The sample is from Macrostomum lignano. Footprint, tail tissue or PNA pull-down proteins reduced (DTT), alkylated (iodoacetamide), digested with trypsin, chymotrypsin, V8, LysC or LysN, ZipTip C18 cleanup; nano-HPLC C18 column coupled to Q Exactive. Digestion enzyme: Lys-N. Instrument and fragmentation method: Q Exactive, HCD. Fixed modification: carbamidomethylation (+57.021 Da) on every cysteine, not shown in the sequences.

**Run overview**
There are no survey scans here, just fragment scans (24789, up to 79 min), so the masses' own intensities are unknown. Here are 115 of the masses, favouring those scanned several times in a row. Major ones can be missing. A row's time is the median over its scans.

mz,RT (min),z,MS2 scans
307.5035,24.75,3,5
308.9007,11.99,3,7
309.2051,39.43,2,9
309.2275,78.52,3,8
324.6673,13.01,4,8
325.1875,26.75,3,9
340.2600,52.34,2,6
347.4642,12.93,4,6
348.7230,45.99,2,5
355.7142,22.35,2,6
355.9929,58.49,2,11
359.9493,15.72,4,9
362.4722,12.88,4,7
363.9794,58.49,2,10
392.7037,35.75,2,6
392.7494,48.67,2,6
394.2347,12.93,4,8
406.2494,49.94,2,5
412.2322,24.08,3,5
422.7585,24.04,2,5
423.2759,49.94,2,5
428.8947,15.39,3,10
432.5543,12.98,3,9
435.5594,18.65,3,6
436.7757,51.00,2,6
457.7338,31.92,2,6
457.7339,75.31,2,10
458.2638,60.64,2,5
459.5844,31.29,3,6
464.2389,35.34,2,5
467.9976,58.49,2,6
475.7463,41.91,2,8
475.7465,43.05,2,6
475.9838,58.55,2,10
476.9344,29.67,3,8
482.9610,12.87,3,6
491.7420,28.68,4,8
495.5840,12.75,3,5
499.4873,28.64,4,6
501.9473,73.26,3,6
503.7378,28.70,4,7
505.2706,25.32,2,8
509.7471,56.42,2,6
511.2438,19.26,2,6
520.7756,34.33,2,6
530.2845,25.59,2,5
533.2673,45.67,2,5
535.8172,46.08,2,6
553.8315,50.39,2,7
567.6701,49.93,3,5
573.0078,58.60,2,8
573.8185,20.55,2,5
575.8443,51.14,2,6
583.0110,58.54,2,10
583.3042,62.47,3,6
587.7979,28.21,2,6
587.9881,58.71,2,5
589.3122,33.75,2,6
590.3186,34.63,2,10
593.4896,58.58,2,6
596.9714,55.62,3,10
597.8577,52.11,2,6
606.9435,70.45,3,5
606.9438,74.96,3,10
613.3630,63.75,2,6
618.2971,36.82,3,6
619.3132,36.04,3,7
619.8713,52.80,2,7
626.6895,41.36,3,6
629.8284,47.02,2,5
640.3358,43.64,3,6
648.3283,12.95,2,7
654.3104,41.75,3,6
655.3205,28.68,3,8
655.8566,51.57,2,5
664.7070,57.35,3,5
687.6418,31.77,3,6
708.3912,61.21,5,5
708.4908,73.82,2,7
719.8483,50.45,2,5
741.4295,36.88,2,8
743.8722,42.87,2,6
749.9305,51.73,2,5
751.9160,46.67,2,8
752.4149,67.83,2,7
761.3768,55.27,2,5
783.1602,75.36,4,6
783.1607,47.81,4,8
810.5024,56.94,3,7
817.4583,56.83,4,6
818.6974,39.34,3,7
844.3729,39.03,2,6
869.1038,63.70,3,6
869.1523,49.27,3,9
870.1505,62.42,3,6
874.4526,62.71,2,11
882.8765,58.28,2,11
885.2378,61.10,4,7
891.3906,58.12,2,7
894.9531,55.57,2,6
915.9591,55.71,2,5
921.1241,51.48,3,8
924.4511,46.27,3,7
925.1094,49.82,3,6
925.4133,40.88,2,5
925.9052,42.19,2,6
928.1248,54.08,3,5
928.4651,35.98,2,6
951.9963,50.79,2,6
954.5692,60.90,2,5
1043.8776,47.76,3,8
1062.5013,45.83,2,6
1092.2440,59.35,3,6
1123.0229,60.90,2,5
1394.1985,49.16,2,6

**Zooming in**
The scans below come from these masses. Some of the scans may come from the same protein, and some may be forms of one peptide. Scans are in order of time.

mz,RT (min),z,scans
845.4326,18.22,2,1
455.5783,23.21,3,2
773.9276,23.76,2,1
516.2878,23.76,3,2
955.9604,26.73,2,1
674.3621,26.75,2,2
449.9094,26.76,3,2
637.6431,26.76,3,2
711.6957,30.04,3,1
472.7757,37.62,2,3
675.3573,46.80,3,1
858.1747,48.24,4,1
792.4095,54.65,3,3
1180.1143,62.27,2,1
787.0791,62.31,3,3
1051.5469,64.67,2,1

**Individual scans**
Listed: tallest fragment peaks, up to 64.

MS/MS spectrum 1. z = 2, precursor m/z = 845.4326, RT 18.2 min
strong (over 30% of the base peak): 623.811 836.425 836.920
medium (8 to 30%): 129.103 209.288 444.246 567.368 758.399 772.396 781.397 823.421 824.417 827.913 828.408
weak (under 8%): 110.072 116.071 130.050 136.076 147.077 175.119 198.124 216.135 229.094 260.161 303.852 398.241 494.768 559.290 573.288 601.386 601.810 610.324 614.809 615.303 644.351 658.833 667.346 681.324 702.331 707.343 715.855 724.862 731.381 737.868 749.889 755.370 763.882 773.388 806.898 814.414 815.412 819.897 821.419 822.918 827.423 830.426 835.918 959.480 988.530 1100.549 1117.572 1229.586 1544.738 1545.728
Marked peaks:
y1 +Q: 147.077
y2 +L: 260.161
y5 +RNN: 644.351
y6 +S: 731.381
y8 +TR: 988.530
y8++: 494.768
y9 +E: 1117.572
y9++: 559.290
y10++ +E: 623.811
y11++ +D: 681.324
y12++ +L: 737.868
b2 +KS: 216.135
b4 +LD: 444.246
b5 +E: 573.288
b6 +E: 702.331
b8 +TR: 959.480
b10++ +SR: 601.810
b11++ +N: 658.833
b12++ +N: 715.855
b13++ +L: 772.396
y1-NH3: 130.050
y9-NH3: 1100.549
y10-NH3: 1229.586
y10-H2O++: 614.809
y10-NH3++: 615.303
y13-NH3: 1544.738
b2-H2O: 198.124
b12-NH3++: 707.343
b13-NH3++: 763.882
parent-H2O++: 836.425
parent-NH3++: 836.920
internal-NN: 229.094
Assignment: KSLDEETRSRNNLQ - 0.99
From: Uncharacterized protein (BOX15_Mlig010720g2, A0A267EM05)

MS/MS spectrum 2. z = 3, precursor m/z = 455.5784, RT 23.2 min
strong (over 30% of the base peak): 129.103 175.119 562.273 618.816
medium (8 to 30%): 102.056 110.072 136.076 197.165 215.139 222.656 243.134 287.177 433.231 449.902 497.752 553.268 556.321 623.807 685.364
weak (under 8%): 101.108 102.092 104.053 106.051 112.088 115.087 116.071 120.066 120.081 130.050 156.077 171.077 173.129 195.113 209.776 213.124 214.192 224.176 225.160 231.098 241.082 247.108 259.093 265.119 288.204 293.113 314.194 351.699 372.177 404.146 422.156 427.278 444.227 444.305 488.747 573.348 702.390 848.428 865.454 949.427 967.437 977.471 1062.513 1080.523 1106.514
Marked peaks:
y1 +R: 175.119
y3 +IR: 444.305
y3++: 222.656
y4 +E: 573.348
y4++: 287.177
y5 +E: 702.390
y5++: 351.699
y6 +Y: 865.454
y6++: 433.231
y7++ +E: 497.752
y8++ +E: 562.273
y9++ +L: 618.816
y2-NH3: 314.194
y3-NH3: 427.278
y4-NH3: 556.321
y5-NH3: 685.364
y6-NH3: 848.428
y7-NH3: 977.471
y7-H2O++: 488.747
y8-NH3: 1106.514
y8-H2O++: 553.268
b2-H2O: 224.176
b2-NH3: 225.160
a1: 101.108
a2: 214.192
parent-NH3+++: 449.902
internal-LE-CO: 215.139
internal-EE-CO: 231.098
internal-EE-H2O: 241.082
internal-LE: 243.134
internal-EE: 259.093
internal-EY-CO: 265.119
internal-EY: 293.113
internal-LEE: 372.177
internal-EEY-H2O: 404.146
internal-EEY: 422.156
imm E: 102.056
imm R-NH3: 112.088
imm Y: 136.076
Assignment: KLEEYEEIRR - 0.99
From: Uncharacterized protein (BOX15_Mlig010720g2, A0A267EM05)

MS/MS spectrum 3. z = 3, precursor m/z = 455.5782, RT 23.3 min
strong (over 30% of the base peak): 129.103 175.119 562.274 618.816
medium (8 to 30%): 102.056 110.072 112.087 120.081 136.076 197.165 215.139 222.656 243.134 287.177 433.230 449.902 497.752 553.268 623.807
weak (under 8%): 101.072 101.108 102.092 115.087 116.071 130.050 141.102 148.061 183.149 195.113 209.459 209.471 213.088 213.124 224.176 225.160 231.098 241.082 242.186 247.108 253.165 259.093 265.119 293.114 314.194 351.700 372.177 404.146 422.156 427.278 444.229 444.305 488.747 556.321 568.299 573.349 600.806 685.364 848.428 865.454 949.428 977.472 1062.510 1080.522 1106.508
The same precursor as scan 2 and at about the same time. Shared peaks include that scan's y4, y4++, y5++, y6, y6++, y7++, y8++ and y9++.
Marked peaks:
y1 +R: 175.119
y3 +IR: 444.305
y3++: 222.656
y4 +E: 573.349
y4++: 287.177
y5++ +E: 351.700
y6 +Y: 865.454
y6++: 433.230
y7++ +E: 497.752
y8++ +E: 562.274
y9++ +L: 618.816
b2 +KL: 242.186
y2-NH3: 314.194
y3-NH3: 427.278
y4-NH3: 556.321
y5-NH3: 685.364
y6-NH3: 848.428
y7-NH3: 977.472
y7-H2O++: 488.747
y8-NH3: 1106.508
y8-H2O++: 553.268
b2-H2O: 224.176
b2-NH3: 225.160
a1: 101.108
parent-NH3+++: 449.902
internal-LE-CO: 215.139
internal-EE-CO: 231.098
internal-EE-H2O: 241.082
internal-LE: 243.134
internal-EE: 259.093
internal-EY-CO: 265.119
internal-EY: 293.114
internal-LEE: 372.177
internal-EEY-H2O: 404.146
internal-EEY: 422.156
imm E: 102.056
imm R-NH3: 112.087
imm Y: 136.076
Assignment: KLEEYEEIRR - 0.99
From: Uncharacterized protein (BOX15_Mlig010720g2, A0A267EM05)

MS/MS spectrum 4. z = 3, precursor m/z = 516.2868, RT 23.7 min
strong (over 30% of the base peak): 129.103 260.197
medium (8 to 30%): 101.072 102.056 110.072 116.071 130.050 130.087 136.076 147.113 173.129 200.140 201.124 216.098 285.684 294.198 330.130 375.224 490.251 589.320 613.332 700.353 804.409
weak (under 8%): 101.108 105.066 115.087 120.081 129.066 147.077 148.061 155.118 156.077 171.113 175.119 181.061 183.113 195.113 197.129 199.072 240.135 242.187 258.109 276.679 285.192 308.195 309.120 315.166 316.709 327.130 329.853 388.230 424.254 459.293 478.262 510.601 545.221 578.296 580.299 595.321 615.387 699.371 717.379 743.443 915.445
Marked peaks:
y1 +K: 147.113
y2 +L: 260.197
y3 +D: 375.224
y4 +D: 490.251
y5 +V: 589.320
y6 +Q: 717.379
y7 +S: 804.409
b2 +KA: 200.140
b6: 615.387
b6++: 308.195
b7 +Q: 743.443
y1-H2O: 129.103
y1-NH3: 130.087
y2-H2O: 242.187
y6-H2O: 699.371
y6-NH3: 700.353
y8-NH3: 915.445
b2-NH3: 183.113
a1: 101.108
internal-SQV: 315.166
internal-VDD: 330.130
imm Q: 101.072
Assignment: KAKSSLQSQVDDLK - 0.99
From: Uncharacterized protein (BOX15_Mlig010720g2, A0A267EM05)

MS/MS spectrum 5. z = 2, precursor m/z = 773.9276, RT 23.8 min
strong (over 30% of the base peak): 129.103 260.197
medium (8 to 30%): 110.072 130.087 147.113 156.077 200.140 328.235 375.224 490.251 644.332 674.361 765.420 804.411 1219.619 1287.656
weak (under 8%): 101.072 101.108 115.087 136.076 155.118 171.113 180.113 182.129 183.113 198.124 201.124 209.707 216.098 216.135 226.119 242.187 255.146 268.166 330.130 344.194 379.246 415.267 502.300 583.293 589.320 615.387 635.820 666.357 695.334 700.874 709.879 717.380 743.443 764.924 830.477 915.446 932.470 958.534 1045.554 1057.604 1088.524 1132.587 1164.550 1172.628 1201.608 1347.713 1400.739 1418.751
The same neutral mass as scan 4, in a different charge state and at about the same time. The peaks in common include that scan's b7, y1, y2, y3, y4, y5, y6 and y7.
Marked peaks:
y1 +K: 147.113
y2 +L: 260.197
y3 +D: 375.224
y4 +D: 490.251
y5 +V: 589.320
y6 +Q: 717.380
y7 +S: 804.411
y8 +Q: 932.470
y9 +L: 1045.554
y10 +S: 1132.587
y11 +S: 1219.619
y12 +K: 1347.713
y12++: 674.361
y13 +A: 1418.751
y13++: 709.879
b2 +KA: 200.140
b3 +K: 328.235
b4 +S: 415.267
b5 +S: 502.300
b6 +L: 615.387
b7 +Q: 743.443
b8 +S: 830.477
b9 +Q: 958.534
b10 +V: 1057.604
b11 +D: 1172.628
b12 +D: 1287.656
b12++: 644.332
b13 +L: 1400.739
b13++: 700.874
y1-H2O: 129.103
y1-NH3: 130.087
y2-H2O: 242.187
y8-NH3: 915.446
y11-H2O: 1201.608
b2-H2O: 182.129
b2-NH3: 183.113
b12-NH3++: 635.820
a1: 101.108
parent-H2O++: 764.924
parent-NH3++: 765.420
internal-KS-H2O: 198.124
internal-SL: 201.124
internal-QS: 216.098
internal-KS: 216.135
internal-VDD: 330.130
imm Q: 101.072
Assignment: KAKSSLQSQVDDLK - 0.99
From: Uncharacterized protein (BOX15_Mlig010720g2, A0A267EM05)

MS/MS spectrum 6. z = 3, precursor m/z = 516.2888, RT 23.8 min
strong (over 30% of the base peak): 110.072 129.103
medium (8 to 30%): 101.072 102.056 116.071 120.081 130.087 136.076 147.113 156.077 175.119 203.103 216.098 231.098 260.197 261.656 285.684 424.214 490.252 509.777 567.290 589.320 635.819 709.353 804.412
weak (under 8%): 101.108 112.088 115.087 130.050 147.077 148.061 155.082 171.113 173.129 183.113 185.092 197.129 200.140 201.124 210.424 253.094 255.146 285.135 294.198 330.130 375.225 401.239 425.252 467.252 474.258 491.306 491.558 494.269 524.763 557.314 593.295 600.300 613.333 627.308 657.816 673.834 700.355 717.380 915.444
The same neutral mass as scan 5, at another charge and at about the same time. The peaks in common include that scan's b2, y1, y2, y3, y4, y5, y6 and y7.
Marked peaks:
y1 +K: 147.113
y2 +L: 260.197
y3 +D: 375.225
y4 +D: 490.252
y5 +V: 589.320
y6 +Q: 717.380
y7 +S: 804.412
b2 +KA: 200.140
y1-H2O: 129.103
y1-NH3: 130.087
y6-NH3: 700.355
y8-NH3: 915.444
b2-NH3: 183.113
b12-NH3++: 635.819
a1: 101.108
internal-VDD: 330.130
imm Q: 101.072
Assignment: KAKSSLQSQVDDLK - 0.99
From: Uncharacterized protein (BOX15_Mlig010720g2, A0A267EM05)

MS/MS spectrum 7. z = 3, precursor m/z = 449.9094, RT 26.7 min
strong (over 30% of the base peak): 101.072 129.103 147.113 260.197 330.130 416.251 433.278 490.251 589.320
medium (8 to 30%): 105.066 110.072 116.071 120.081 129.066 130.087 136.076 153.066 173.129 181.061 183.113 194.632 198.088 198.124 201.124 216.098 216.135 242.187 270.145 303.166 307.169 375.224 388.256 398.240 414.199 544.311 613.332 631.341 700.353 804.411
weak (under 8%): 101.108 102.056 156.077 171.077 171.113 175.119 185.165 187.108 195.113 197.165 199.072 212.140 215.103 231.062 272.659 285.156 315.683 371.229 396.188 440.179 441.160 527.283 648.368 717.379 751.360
Against scan 4, the neutral mass is about 199.13 Da lighter. Shared peaks include scan 4's y1, y2, y3, y4, y5, y6 and y7. Moved by the same mass: that scan's b6 to 416.251 (b4 here), b7 to 544.311 (b5 here).
Marked peaks:
y1 +K: 147.113
y2 +L: 260.197
y3 +D: 375.224
y4 +D: 490.251
y5 +V: 589.320
y6 +Q: 717.379
y7 +S: 804.411
b2 +KS: 216.135
b3 +S: 303.166
b4 +L: 416.251
b5 +Q: 544.311
b5++: 272.659
b6 +S: 631.341
y1-H2O: 129.103
y1-NH3: 130.087
y2-H2O: 242.187
y6-NH3: 700.353
b2-H2O: 198.124
b3-H2O: 285.156
b4-H2O: 398.240
b5-NH3: 527.283
b6-H2O: 613.332
b6-H2O++: 307.169
a1: 101.108
a4: 388.256
internal-SL-CO: 173.129
internal-SL-H2O: 183.113
internal-VD-CO: 187.108
internal-QS-H2O: 198.088
internal-SL: 201.124
internal-VD: 215.103
internal-QS: 216.098
internal-DD: 231.062
internal-VDD: 330.130
imm Q: 101.072
Assignment: KSSLQSQVDDLK - 0.99
From: Uncharacterized protein (BOX15_Mlig010720g2, A0A267EM05)

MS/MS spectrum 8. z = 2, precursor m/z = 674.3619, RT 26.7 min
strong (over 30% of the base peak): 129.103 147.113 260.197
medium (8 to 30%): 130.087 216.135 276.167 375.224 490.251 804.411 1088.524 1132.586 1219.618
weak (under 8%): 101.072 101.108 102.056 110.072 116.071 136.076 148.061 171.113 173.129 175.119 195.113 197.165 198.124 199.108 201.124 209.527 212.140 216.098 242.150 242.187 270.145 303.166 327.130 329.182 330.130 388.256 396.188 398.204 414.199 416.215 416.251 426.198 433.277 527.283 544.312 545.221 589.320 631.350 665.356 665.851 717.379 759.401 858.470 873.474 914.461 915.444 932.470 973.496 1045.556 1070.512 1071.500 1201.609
Same neutral mass as scan 7, in a different charge state and at about the same time. Recurring here: scan 7's b5, y1, y2, y3, y4, y5, y6 and y7.
Marked peaks:
y1 +K: 147.113
y2 +L: 260.197
y3 +D: 375.224
y4 +D: 490.251
y5 +V: 589.320
y6 +Q: 717.379
y7 +S: 804.411
y8 +Q: 932.470
y9 +L: 1045.556
y10 +S: 1132.586
y11 +S: 1219.618
b2 +KS: 216.135
b3 +S: 303.166
b4 +L: 416.251
b5 +Q: 544.312
b7 +SQ: 759.401
b8 +V: 858.470
b9 +D: 973.496
b10 +D: 1088.524
b11 +L: 1201.609
y1-H2O: 129.103
y1-NH3: 130.087
y2-H2O: 242.187
y8-H2O: 914.461
y8-NH3: 915.444
b2-H2O: 198.124
b2-NH3: 199.108
b5-NH3: 527.283
b10-H2O: 1070.512
b10-NH3: 1071.500
a1: 101.108
a4: 388.256
parent-H2O++: 665.356
parent-NH3++: 665.851
internal-SL-CO: 173.129
internal-SL: 201.124
internal-QS: 216.098
internal-LQ: 242.150
internal-SLQ: 329.182
internal-VDD: 330.130
internal-SSLQ: 416.215
imm Q: 101.072
Assignment: KSSLQSQVDDLK - 0.99
From: Uncharacterized protein (BOX15_Mlig010720g2, A0A267EM05)

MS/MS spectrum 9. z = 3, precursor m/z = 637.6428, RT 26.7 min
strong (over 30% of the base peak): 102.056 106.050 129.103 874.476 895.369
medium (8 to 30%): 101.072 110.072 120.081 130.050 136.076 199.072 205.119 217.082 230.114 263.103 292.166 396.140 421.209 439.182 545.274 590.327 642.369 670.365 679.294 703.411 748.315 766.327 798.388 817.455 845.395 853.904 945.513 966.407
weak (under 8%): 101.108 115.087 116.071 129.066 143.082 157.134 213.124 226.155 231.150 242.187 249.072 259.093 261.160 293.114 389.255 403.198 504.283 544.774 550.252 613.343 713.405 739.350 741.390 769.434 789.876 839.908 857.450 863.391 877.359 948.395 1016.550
Marked peaks:
y1 +S: 106.050
y2 +V: 205.119
y5 +RTQ: 590.327
y6 +L: 703.411
y7 +N: 817.455
y8 +G: 874.476
y9 +A: 945.513
y10 +A: 1016.550
b2 +KY: 292.166
b3 +E: 421.209
b4 +E: 550.252
b5 +E: 679.294
b6 +S: 766.327
b7 +E: 895.369
b8 +A: 966.407
b13++: 739.350
b14++ +T: 789.876
b15++ +Q: 853.904
y8-NH3: 857.450
b3-H2O: 403.198
b6-H2O: 748.315
b7-H2O: 877.359
b7-H2O++: 439.182
b8-H2O: 948.395
b15-NH3++: 845.395
a1: 101.108
internal-AA-CO: 115.087
internal-AG: 129.066
internal-AA: 143.082
internal-ES-H2O: 199.072
internal-ES: 217.082
internal-TQ: 230.114
internal-EE: 259.093
internal-YE: 293.114
imm Q: 101.072
imm E: 102.056
imm Y: 136.076
Assignment: KYEEESEAAGNLRTQVS - 0.99
From: Uncharacterized protein (BOX15_Mlig010720g2, A0A267EM05)

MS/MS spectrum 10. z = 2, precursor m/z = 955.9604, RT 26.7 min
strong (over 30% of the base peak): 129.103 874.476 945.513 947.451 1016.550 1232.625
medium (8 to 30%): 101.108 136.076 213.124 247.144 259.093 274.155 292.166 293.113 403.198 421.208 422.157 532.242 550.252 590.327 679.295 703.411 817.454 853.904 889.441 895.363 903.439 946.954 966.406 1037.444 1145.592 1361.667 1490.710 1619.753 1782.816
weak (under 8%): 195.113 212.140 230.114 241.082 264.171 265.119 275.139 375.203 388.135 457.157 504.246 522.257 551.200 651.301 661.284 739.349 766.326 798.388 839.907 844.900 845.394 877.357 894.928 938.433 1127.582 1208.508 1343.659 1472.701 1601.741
Same neutral mass as scan 9, at another charge and at about the same time. Shared peaks include that scan's b13++, b15++, y5, y6, y7, y8, y9 and y10.
Marked peaks:
y5: 590.327
y6 +L: 703.411
y7 +N: 817.454
y8 +G: 874.476
y9 +A: 945.513
y10 +A: 1016.550
y11 +E: 1145.592
y12 +S: 1232.625
y13 +E: 1361.667
y14 +E: 1490.710
y15 +E: 1619.753
y16 +Y: 1782.816
b2 +KY: 292.166
b3 +E: 421.208
b4 +E: 550.252
b5 +E: 679.295
b6 +S: 766.326
b7 +E: 895.363
b8 +A: 966.406
b9 +A: 1037.444
b11 +GN: 1208.508
b13++ +LR: 739.349
b15++ +TQ: 853.904
b16++ +V: 903.439
y11-H2O: 1127.582
y13-H2O: 1343.659
y14-H2O: 1472.701
y15-H2O: 1601.741
b2-H2O: 274.155
b2-NH3: 275.139
b3-H2O: 403.198
b4-H2O: 532.242
b5-H2O: 661.284
b7-H2O: 877.357
b15-H2O++: 844.900
b15-NH3++: 845.394
b16-NH3++: 894.928
a1: 101.108
a2: 264.171
a4: 522.257
a5: 651.301
parent-H2O++: 946.954
parent-NH3++: 947.451
internal-TQ: 230.114
internal-EE-H2O: 241.082
internal-EE: 259.093
internal-YE-CO: 265.119
internal-YE: 293.113
internal-EEE: 388.135
internal-YEE: 422.157
internal-YEEE: 551.200
imm Y: 136.076
Assignment: KYEEESEAAGNLRTQVS - 0.99
From: Uncharacterized protein (BOX15_Mlig010720g2, A0A267EM05)

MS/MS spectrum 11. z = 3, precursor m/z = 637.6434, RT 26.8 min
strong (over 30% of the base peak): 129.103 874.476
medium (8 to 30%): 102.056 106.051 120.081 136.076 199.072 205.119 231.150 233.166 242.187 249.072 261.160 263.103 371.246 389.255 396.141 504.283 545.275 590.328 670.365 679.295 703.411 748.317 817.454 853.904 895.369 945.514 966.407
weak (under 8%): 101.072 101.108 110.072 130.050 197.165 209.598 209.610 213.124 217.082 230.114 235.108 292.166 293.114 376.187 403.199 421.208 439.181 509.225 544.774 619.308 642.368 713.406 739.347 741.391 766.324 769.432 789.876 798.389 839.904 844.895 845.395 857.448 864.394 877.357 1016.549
Same precursor as scan 9 and at about the same time. The peaks in common include that scan's y1, y2, y5, y6, y7, y8, y9 and y10.
Marked peaks:
y1 +S: 106.051
y2 +V: 205.119
y5 +RTQ: 590.328
y6 +L: 703.411
y7 +N: 817.454
y8 +G: 874.476
y9 +A: 945.514
y10 +A: 1016.549
b2 +KY: 292.166
b3 +E: 421.208
b5 +EE: 679.295
b6 +S: 766.324
b7 +E: 895.369
b8 +A: 966.407
b13++: 739.347
b14++ +T: 789.876
b15++ +Q: 853.904
y8-NH3: 857.448
b3-H2O: 403.199
b6-H2O: 748.317
b7-H2O: 877.357
b7-H2O++: 439.181
b15-H2O++: 844.895
b15-NH3++: 845.395
a1: 101.108
imm Q: 101.072
imm E: 102.056
imm Y: 136.076
Assignment: KYEEESEAAGNLRTQVS - 0.99
From: Uncharacterized protein (BOX15_Mlig010720g2, A0A267EM05)

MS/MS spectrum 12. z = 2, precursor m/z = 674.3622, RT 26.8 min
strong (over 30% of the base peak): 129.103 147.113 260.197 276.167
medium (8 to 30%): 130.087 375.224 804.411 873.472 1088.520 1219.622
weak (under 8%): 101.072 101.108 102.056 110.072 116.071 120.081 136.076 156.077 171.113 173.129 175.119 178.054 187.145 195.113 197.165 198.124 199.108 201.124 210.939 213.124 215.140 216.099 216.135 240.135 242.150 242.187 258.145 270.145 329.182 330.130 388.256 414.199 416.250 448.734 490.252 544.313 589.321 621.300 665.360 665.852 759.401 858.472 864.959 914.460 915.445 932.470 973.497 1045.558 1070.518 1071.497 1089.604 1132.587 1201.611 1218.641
Same precursor as scan 8 and at about the same time. Shared peaks include scan 8's y3, y4, y5, y7, y8, y9, y10 and y11.
Marked peaks:
y1 +K: 147.113
y2 +L: 260.197
y3 +D: 375.224
y4 +D: 490.252
y5 +V: 589.321
y7 +SQ: 804.411
y8 +Q: 932.470
y9 +L: 1045.558
y10 +S: 1132.587
y11 +S: 1219.622
b2 +KS: 216.135
b4 +SL: 416.250
b5 +Q: 544.313
b7 +SQ: 759.401
b8 +V: 858.472
b9 +D: 973.497
b10 +D: 1088.520
b11 +L: 1201.611
y1-H2O: 129.103
y1-NH3: 130.087
y2-H2O: 242.187
y8-H2O: 914.460
y8-NH3: 915.445
b2-H2O: 198.124
b2-NH3: 199.108
b10-H2O: 1070.518
b10-NH3: 1071.497
a1: 101.108
a4: 388.256
parent-H2O++: 665.360
parent-NH3++: 665.852
internal-SL-CO: 173.129
internal-SL: 201.124
internal-QS: 216.099
internal-LQ: 242.150
internal-SLQ: 329.182
internal-VDD: 330.130
imm Q: 101.072
Assignment: KSSLQSQVDDLK - 0.99
From: Uncharacterized protein (BOX15_Mlig010720g2, A0A267EM05)

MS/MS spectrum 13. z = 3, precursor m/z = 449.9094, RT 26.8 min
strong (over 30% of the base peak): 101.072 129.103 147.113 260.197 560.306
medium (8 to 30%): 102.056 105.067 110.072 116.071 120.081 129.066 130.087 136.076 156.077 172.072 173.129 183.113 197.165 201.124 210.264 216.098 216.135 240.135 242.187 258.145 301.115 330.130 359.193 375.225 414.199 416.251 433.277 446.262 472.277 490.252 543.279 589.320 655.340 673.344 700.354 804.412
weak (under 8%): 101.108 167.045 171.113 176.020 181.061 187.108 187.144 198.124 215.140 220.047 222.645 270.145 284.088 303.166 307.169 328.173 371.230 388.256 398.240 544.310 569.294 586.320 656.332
The same precursor as scan 7 and at about the same time. The peaks in common include scan 7's b4, b5, y1, y2, y3, y4, y5 and y7.
Marked peaks:
y1 +K: 147.113
y2 +L: 260.197
y3 +D: 375.225
y4 +D: 490.252
y5 +V: 589.320
y6++ +Q: 359.193
y7 +S: 804.412
b2 +KS: 216.135
b3 +S: 303.166
b4 +L: 416.251
b5 +Q: 544.310
y1-H2O: 129.103
y1-NH3: 130.087
y2-H2O: 242.187
y6-NH3: 700.354
b2-H2O: 198.124
b4-H2O: 398.240
b6-H2O++: 307.169
a1: 101.108
a4: 388.256
internal-VDD: 330.130
imm Q: 101.072
Assignment: KSSLQSQVDDLK - 0.99
From: Uncharacterized protein (BOX15_Mlig010720g2, A0A267EM05)
Another precursor seems to contribute: KETINSLNGELK, 3+, precursor 449.25. Ions: b2 258.145, y4 446.262, b4 472.277, y5 560.306, b5 586.320

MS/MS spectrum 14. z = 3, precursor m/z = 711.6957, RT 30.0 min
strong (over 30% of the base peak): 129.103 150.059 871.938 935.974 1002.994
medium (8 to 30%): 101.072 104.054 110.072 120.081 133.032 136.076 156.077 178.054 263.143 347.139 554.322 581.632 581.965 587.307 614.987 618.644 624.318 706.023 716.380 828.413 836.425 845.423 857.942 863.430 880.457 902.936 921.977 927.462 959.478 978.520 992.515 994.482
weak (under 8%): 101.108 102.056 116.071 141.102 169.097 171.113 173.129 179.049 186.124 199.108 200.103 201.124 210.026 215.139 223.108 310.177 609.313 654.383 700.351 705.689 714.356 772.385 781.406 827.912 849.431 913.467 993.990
Against scan 1, this peptide measures about 443.21 Da heavier. The peaks in common include scan 1's b8. Shifted by that mass, divided by the ion's charge: that scan's y8++ to 716.380 (y12++ here), y10++ to 845.423 (y14++ here), y11++ to 902.936 (y15++ here).
Marked peaks:
y1 +M: 150.059
y2 +L: 263.143
y12++: 716.380
y14++ +EE: 845.423
y15++ +D: 902.936
y17++ +SL: 1002.994
b8: 959.478
b14++: 836.425
b15++ +A: 871.938
b16++ +Q: 935.974
b17++ +L: 992.515
y17-H2O++: 993.990
y17-NH3++: 994.482
b2-NH3: 199.108
b14-NH3++: 827.912
b15-NH3++: 863.430
b16-NH3++: 927.462
a1: 101.108
parent-H2O+++: 705.689
parent-NH3+++: 706.023
internal-SL-CO: 173.129
internal-QA: 200.103
internal-SL: 201.124
imm Q: 101.072
imm E: 102.056
imm M: 104.054
b14-NH3++ iso1: 828.413
Assignment: KSLDEETRSRNNLQAQLM - 0.99
From: Uncharacterized protein (BOX15_Mlig010720g2, A0A267EM05)

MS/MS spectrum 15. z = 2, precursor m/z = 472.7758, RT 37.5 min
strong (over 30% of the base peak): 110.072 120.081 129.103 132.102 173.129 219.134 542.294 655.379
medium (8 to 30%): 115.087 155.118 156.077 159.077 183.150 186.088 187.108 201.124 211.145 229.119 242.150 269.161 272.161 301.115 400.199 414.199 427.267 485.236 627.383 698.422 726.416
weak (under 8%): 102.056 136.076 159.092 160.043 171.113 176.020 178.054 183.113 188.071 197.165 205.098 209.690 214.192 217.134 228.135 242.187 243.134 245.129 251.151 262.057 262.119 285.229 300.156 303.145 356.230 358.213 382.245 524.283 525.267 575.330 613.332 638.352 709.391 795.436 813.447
Marked peaks:
y1 +L: 132.102
y2 +S: 219.134
b2 +KL: 242.187
b3 +N: 356.230
b4 +A: 427.267
b5 +D: 542.294
b6 +L: 655.379
b7 +A: 726.416
b8 +S: 813.447
y2-H2O: 201.124
y3-H2O: 272.161
b5-H2O: 524.283
b5-NH3: 525.267
b6-NH3: 638.352
b7-NH3: 709.391
b8-H2O: 795.436
a2: 214.192
a6: 627.383
a7: 698.422
internal-AS: 159.077
internal-NA: 186.088
internal-LN: 228.135
internal-DL: 229.119
internal-ADL: 300.156
internal-NAD: 301.115
internal-LNAD: 414.199
Assignment: KLNADLASL - 0.99
From: Uncharacterized protein (BOX15_Mlig010720g2, A0A267EM05)

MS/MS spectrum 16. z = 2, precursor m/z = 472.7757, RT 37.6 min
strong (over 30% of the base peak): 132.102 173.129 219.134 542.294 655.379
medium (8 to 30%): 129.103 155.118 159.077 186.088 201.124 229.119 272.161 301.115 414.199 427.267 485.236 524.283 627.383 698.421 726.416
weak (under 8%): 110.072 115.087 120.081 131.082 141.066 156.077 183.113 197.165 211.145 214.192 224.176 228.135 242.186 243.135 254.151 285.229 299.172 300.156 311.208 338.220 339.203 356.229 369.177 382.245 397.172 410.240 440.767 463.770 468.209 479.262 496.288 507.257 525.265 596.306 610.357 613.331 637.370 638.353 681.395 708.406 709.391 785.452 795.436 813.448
The same precursor as scan 15 and at about the same time. Shared peaks include that scan's b3, b4, b5, b6, b7, b8, y1 and y2.
Marked peaks:
y1 +L: 132.102
y2 +S: 219.134
b2 +KL: 242.186
b3 +N: 356.229
b4 +A: 427.267
b5 +D: 542.294
b6 +L: 655.379
b7 +A: 726.416
b8 +S: 813.448
y2-H2O: 201.124
y3-H2O: 272.161
b2-H2O: 224.176
b3-H2O: 338.220
b3-NH3: 339.203
b4-NH3: 410.240
b5-H2O: 524.283
b5-NH3: 525.265
b6-H2O: 637.370
b6-NH3: 638.353
b7-H2O: 708.406
b7-NH3: 709.391
b8-H2O: 795.436
a2: 214.192
a6: 627.383
a7: 698.421
a8: 785.452
parent-H2O++: 463.770
internal-AS-CO: 131.082
internal-AS-H2O: 141.066
internal-AS: 159.077
internal-NA: 186.088
internal-LN: 228.135
internal-DL: 229.119
internal-LNA: 299.172
internal-ADL: 300.156
internal-NAD: 301.115
internal-LNAD: 414.199
Assignment: KLNADLASL - 0.99
From: Uncharacterized protein (BOX15_Mlig010720g2, A0A267EM05)

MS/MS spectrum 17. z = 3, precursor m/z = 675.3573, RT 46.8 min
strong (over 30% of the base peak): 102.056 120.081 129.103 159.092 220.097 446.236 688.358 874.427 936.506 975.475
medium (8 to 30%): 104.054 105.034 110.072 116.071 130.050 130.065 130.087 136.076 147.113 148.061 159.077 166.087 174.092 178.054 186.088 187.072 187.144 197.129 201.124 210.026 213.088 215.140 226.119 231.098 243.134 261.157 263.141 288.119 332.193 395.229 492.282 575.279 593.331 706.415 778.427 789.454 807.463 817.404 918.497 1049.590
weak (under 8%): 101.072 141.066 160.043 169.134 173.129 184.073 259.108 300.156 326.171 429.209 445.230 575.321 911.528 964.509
Marked peaks:
y1 +K: 147.113
y2 +N: 261.157
y3 +A: 332.193
y4 +N: 446.236
y5 +E: 575.279
y6 +L: 688.358
y7 +E: 817.404
y8 +G: 874.427
y9 +T: 975.475
b4: 492.282
b5 +T: 593.331
b6 +I: 706.415
b7 +T: 807.463
b8 +E: 936.506
b9 +L: 1049.590
y1-H2O: 129.103
y1-NH3: 130.087
y4-NH3: 429.209
b5-H2O: 575.321
b7-H2O: 789.454
b7-H2O++: 395.229
b8-H2O: 918.497
internal-TGE: 288.119
internal-GEL: 300.156
internal-TITE: 445.230
imm E: 102.056
imm Y: 136.076
Assignment: KYTVTITELTGELENANK - 0.99
From: Uncharacterized protein (BOX15_Mlig010720g2, A0A267EM05)

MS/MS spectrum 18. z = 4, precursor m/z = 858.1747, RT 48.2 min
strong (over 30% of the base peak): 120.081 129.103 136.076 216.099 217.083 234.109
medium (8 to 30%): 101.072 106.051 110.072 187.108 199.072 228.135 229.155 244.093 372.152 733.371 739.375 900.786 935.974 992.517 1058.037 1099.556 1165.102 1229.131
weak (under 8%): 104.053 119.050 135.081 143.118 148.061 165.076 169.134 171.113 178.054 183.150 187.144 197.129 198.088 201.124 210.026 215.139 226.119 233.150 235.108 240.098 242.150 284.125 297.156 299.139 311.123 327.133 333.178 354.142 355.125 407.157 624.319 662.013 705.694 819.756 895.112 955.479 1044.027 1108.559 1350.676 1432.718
Marked peaks:
y1 +S: 106.051
y2 +Q: 234.109
y3 +V: 333.178
b16++: 935.974
b16+++: 624.319
b17++ +L: 992.517
b17+++: 662.013
b18++ +M: 1058.037
b18+++: 705.694
b19++ +T: 1108.559
b19+++: 739.375
b20++ +L: 1165.102
b21++ +Q: 1229.131
b21+++: 819.756
b23++ +QD: 1350.676
b23+++: 900.786
y2-H2O: 216.099
y2-NH3: 217.083
b19-H2O++: 1099.556
internal-AV-CO: 143.118
internal-AV: 171.113
internal-TL-CO: 187.144
internal-TL-H2O: 197.129
internal-SL: 201.124
internal-TL: 215.139
internal-NL: 228.135
internal-YA: 235.108
internal-LQ: 242.150
internal-QD: 244.093
internal-YY-CO: 299.139
internal-YY: 327.133
internal-QQD: 372.152
internal-QDY: 407.157
imm Q: 101.072
imm M: 104.053
imm Y: 136.076
Assignment: KSLDEETRSRNNLQAQLMTLQQDYYAVQS - 0.90
From: Uncharacterized protein (BOX15_Mlig010720g2, A0A267EM05)

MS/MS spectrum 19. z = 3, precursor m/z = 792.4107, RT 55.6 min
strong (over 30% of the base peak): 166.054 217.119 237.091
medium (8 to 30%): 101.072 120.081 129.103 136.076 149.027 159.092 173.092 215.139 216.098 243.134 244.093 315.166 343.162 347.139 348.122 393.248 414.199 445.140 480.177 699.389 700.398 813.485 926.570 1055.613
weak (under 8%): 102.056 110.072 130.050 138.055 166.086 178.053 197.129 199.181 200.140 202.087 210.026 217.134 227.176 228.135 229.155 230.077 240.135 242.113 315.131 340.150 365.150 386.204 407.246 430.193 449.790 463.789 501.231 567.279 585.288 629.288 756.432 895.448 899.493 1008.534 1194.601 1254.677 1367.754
Marked peaks:
y1 +M[Oxidation]: 166.054
y2 +A: 237.091
y3 +Q: 365.150
y4 +D: 480.177
b6: 700.398
b7 +L: 813.485
b7++: 407.246
b8 +I: 926.570
b8++: 463.789
b9 +E: 1055.613
b12++ +IDN: 699.389
y2-CH4SO: 173.092
y3-H2O: 347.139
y3-NH3: 348.122
b2-H2O: 240.135
b4-H2O++: 228.135
internal-DQA: 315.131
internal-SNL: 315.166
internal-IDN: 343.162
internal-NLAS: 386.204
internal-DNLA: 414.199
internal-SQVD: 430.193
imm Q: 101.072
imm E: 102.056
Assignment: KEKSNLLIEIDNLASQVDQAM[Oxidation] - 0.90
From: Uncharacterized protein (BOX15_Mlig010720g2, A0A267EM05)

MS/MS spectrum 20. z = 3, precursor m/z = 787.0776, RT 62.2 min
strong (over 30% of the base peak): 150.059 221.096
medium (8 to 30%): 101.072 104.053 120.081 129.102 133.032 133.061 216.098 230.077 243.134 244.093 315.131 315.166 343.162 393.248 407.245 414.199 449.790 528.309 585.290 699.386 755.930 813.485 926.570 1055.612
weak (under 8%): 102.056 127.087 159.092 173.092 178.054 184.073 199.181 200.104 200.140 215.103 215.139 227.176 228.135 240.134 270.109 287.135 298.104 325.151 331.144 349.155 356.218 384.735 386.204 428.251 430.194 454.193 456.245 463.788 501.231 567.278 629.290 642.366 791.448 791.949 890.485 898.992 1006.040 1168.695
Relative to scan 19, this peptide measures about 16.00 Da lighter. Shared peaks include that scan's b7, b7++, b8, b8++, b9 and b12++. Shifted by that mass: scan 19's y1 to 150.059, y2 to 221.096, y3 to 349.155.
Marked peaks:
y1 +M: 150.059
y2 +A: 221.096
y3 +Q: 349.155
b7: 813.485
b7++: 407.245
b8 +I: 926.570
b8++: 463.788
b9 +E: 1055.612
b9++: 528.309
b10 +I: 1168.695
b11++ +D: 642.366
b12++ +N: 699.386
b13++ +L: 755.930
b14++ +A: 791.448
b16++ +SQ: 898.992
b18++ +VD: 1006.040
y3-H2O: 331.144
b2-H2O: 240.134
b4-NH3: 456.245
b4-H2O++: 228.135
b16-NH3++: 890.485
internal-LL-CO: 199.181
internal-QA: 200.104
internal-VD: 215.103
internal-IE-CO: 215.139
internal-SQ: 216.098
internal-LL: 227.176
internal-DN: 230.077
internal-IE: 243.134
internal-DQ: 244.093
internal-ASQ: 287.135
internal-DQA: 315.131
internal-SNL: 315.166
internal-IDN: 343.162
internal-LIE: 356.218
internal-NLAS: 386.204
internal-DNLA: 414.199
internal-SNLL: 428.251
internal-SQVD: 430.194
imm Q: 101.072
imm E: 102.056
imm M: 104.053
b14++ iso1: 791.949
Assignment: KEKSNLLIEIDNLASQVDQAM - 0.99
From: Uncharacterized protein (BOX15_Mlig010720g2, A0A267EM05)

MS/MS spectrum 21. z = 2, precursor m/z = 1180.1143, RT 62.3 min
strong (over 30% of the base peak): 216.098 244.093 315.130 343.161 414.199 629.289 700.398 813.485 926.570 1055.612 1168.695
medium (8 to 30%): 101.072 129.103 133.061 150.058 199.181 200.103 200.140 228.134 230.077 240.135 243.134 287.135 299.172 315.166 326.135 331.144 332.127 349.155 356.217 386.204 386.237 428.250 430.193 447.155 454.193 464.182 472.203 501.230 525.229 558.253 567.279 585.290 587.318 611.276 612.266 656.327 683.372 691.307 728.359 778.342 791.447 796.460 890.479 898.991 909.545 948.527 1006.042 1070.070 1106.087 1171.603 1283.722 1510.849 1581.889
Same neutral mass as scan 20, at another charge and at about the same time. The peaks in common include that scan's b8, b9, b10, b14++, b16++, b18++, y1 and y3.
Marked peaks:
y1 +M: 150.058
y3 +QA: 349.155
y4 +D: 464.182
y6 +QV: 691.307
y7 +S: 778.342
b3 +KEK: 386.237
b5 +SN: 587.318
b6 +L: 700.398
b7 +L: 813.485
b8 +I: 926.570
b9 +E: 1055.612
b10 +I: 1168.695
b11 +D: 1283.722
b13 +NL: 1510.849
b14 +A: 1581.889
b14++: 791.447
b16++ +SQ: 898.991
b17++ +V: 948.527
b18++ +D: 1006.042
b19++ +Q: 1070.070
y3-H2O: 331.144
y3-NH3: 332.127
y4-NH3: 447.155
b2-H2O: 240.135
b6-NH3: 683.372
b7-NH3: 796.460
b8-NH3: 909.545
b16-NH3++: 890.479
parent-NH3++: 1171.603
internal-QA: 200.103
internal-NL-CO: 200.140
internal-SQ: 216.098
internal-NL: 228.134
internal-DN: 230.077
internal-IE: 243.134
internal-DQ: 244.093
internal-ASQ: 287.135
internal-NLA: 299.172
internal-DQA: 315.130
internal-SNL: 315.166
internal-IDN: 343.161
internal-LIE: 356.217
internal-NLAS: 386.204
internal-DNLA: 414.199
internal-SNLL: 428.250
internal-SQVD: 430.193
internal-EIDN: 472.203
imm Q: 101.072
Assignment: KEKSNLLIEIDNLASQVDQAM - 0.99
From: Uncharacterized protein (BOX15_Mlig010720g2, A0A267EM05)

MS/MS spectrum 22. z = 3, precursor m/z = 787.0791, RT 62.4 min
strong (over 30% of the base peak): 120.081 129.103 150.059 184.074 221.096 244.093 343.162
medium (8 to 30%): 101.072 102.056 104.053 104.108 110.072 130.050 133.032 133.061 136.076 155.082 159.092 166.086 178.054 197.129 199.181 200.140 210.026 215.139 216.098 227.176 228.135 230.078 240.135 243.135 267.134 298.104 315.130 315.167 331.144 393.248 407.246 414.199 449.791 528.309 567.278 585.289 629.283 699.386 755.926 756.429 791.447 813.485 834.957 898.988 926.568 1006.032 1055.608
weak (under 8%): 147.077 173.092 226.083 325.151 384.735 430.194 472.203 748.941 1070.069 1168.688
The same neutral mass as scan 21, at another charge and at about the same time. The peaks in common include that scan's b8, b9, b10, b14++, b16++, b18++, b19++ and y1.
Marked peaks:
y1 +M: 150.059
y2 +A: 221.096
b7: 813.485
b7++: 407.246
b8 +I: 926.568
b9 +E: 1055.608
b9++: 528.309
b10 +I: 1168.688
b12++ +DN: 699.386
b13++ +L: 755.926
b14++ +A: 791.447
b15++ +S: 834.957
b16++ +Q: 898.988
b18++ +VD: 1006.032
b19++ +Q: 1070.069
y3-H2O: 331.144
b2-H2O: 240.135
b4-H2O++: 228.135
internal-DQA: 315.130
internal-SNL: 315.167
internal-IDN: 343.162
internal-DNLA: 414.199
internal-SQVD: 430.194
internal-EIDN: 472.203
imm Q: 101.072
imm E: 102.056
imm M: 104.053
b13++ iso1: 756.429
Assignment: KEKSNLLIEIDNLASQVDQAM - 0.99
From: Uncharacterized protein (BOX15_Mlig010720g2, A0A267EM05)

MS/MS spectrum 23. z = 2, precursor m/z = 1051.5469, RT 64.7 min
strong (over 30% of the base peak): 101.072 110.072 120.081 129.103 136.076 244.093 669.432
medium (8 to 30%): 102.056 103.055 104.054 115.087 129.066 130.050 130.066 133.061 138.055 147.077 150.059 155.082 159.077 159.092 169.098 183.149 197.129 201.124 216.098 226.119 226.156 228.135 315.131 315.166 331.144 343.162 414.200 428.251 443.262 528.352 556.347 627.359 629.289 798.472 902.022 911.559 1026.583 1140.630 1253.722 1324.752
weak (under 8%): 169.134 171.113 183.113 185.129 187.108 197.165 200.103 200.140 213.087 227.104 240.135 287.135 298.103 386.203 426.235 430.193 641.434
Against scan 20, this peptide measures about 257.13 Da lighter. The peaks in common include scan 20's y1. Shifted by that mass, divided by the ion's charge: that scan's b7 to 556.347 (b5 here), b8 to 669.432 (b6 here), b9 to 798.472 (b7 here), b10 to 911.559 (b8 here), b13++ to 627.359 (b11++ here).
Marked peaks:
y1 +M: 150.059
b4: 443.262
b5 +L: 556.347
b6 +I: 669.432
b7 +E: 798.472
b8 +I: 911.559
b9 +D: 1026.583
b10 +N: 1140.630
b11 +L: 1253.722
b11++: 627.359
b12 +A: 1324.752
y3-H2O: 331.144
b4-NH3: 426.235
a5: 528.352
a6: 641.434
imm Q: 101.072
imm E: 102.056
imm M: 104.054
Assignment: KSNLLIEIDNLASQVDQAM - 0.99
From: Uncharacterized protein (BOX15_Mlig010720g2, A0A267EM05)

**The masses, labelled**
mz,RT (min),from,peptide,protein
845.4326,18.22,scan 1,KSLDEETRSRNNLQ,Uncharacterized protein (A0A267EM05)
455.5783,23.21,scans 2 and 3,KLEEYEEIRR,Uncharacterized protein (A0A267EM05)
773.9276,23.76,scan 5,KAKSSLQSQVDDLK,Uncharacterized protein (A0A267EM05)
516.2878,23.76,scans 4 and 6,KAKSSLQSQVDDLK,Uncharacterized protein (A0A267EM05)
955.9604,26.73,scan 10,KYEEESEAAGNLRTQVS,Uncharacterized protein (A0A267EM05)
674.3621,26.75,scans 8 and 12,KSSLQSQVDDLK,Uncharacterized protein (A0A267EM05)
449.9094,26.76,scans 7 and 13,KSSLQSQVDDLK,Uncharacterized protein (A0A267EM05)
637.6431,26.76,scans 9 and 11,KYEEESEAAGNLRTQVS,Uncharacterized protein (A0A267EM05)
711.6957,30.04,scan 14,KSLDEETRSRNNLQAQLM,Uncharacterized protein (A0A267EM05)
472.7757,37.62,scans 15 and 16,KLNADLASL,Uncharacterized protein (A0A267EM05)
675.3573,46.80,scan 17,KYTVTITELTGELENANK,Uncharacterized protein (A0A267EM05)
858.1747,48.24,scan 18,KSLDEETRSRNNLQAQLMTLQQDYYAVQS,Uncharacterized protein (A0A267EM05)
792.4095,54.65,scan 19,KEKSNLLIEIDNLASQVDQAM[Oxidation],Uncharacterized protein (A0A267EM05)
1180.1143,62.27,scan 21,KEKSNLLIEIDNLASQVDQAM,Uncharacterized protein (A0A267EM05)
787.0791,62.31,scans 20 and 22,KEKSNLLIEIDNLASQVDQAM,Uncharacterized protein (A0A267EM05)
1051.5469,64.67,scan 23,KSNLLIEIDNLASQVDQAM,Uncharacterized protein (A0A267EM05)

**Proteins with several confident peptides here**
- Scans 1, 2, 3, 4, 5, 6, 7, 8, 9, 10, 11, 12, 13, 14, 15, 16, 17, 18, 19, 20, 21, 22 and 23: 11 peptides of Uncharacterized protein (BOX15_Mlig010720g2, A0A267EM05). These scans cover residues 138-155, 162-182, 246-314 and 325-334 of its 894 residues.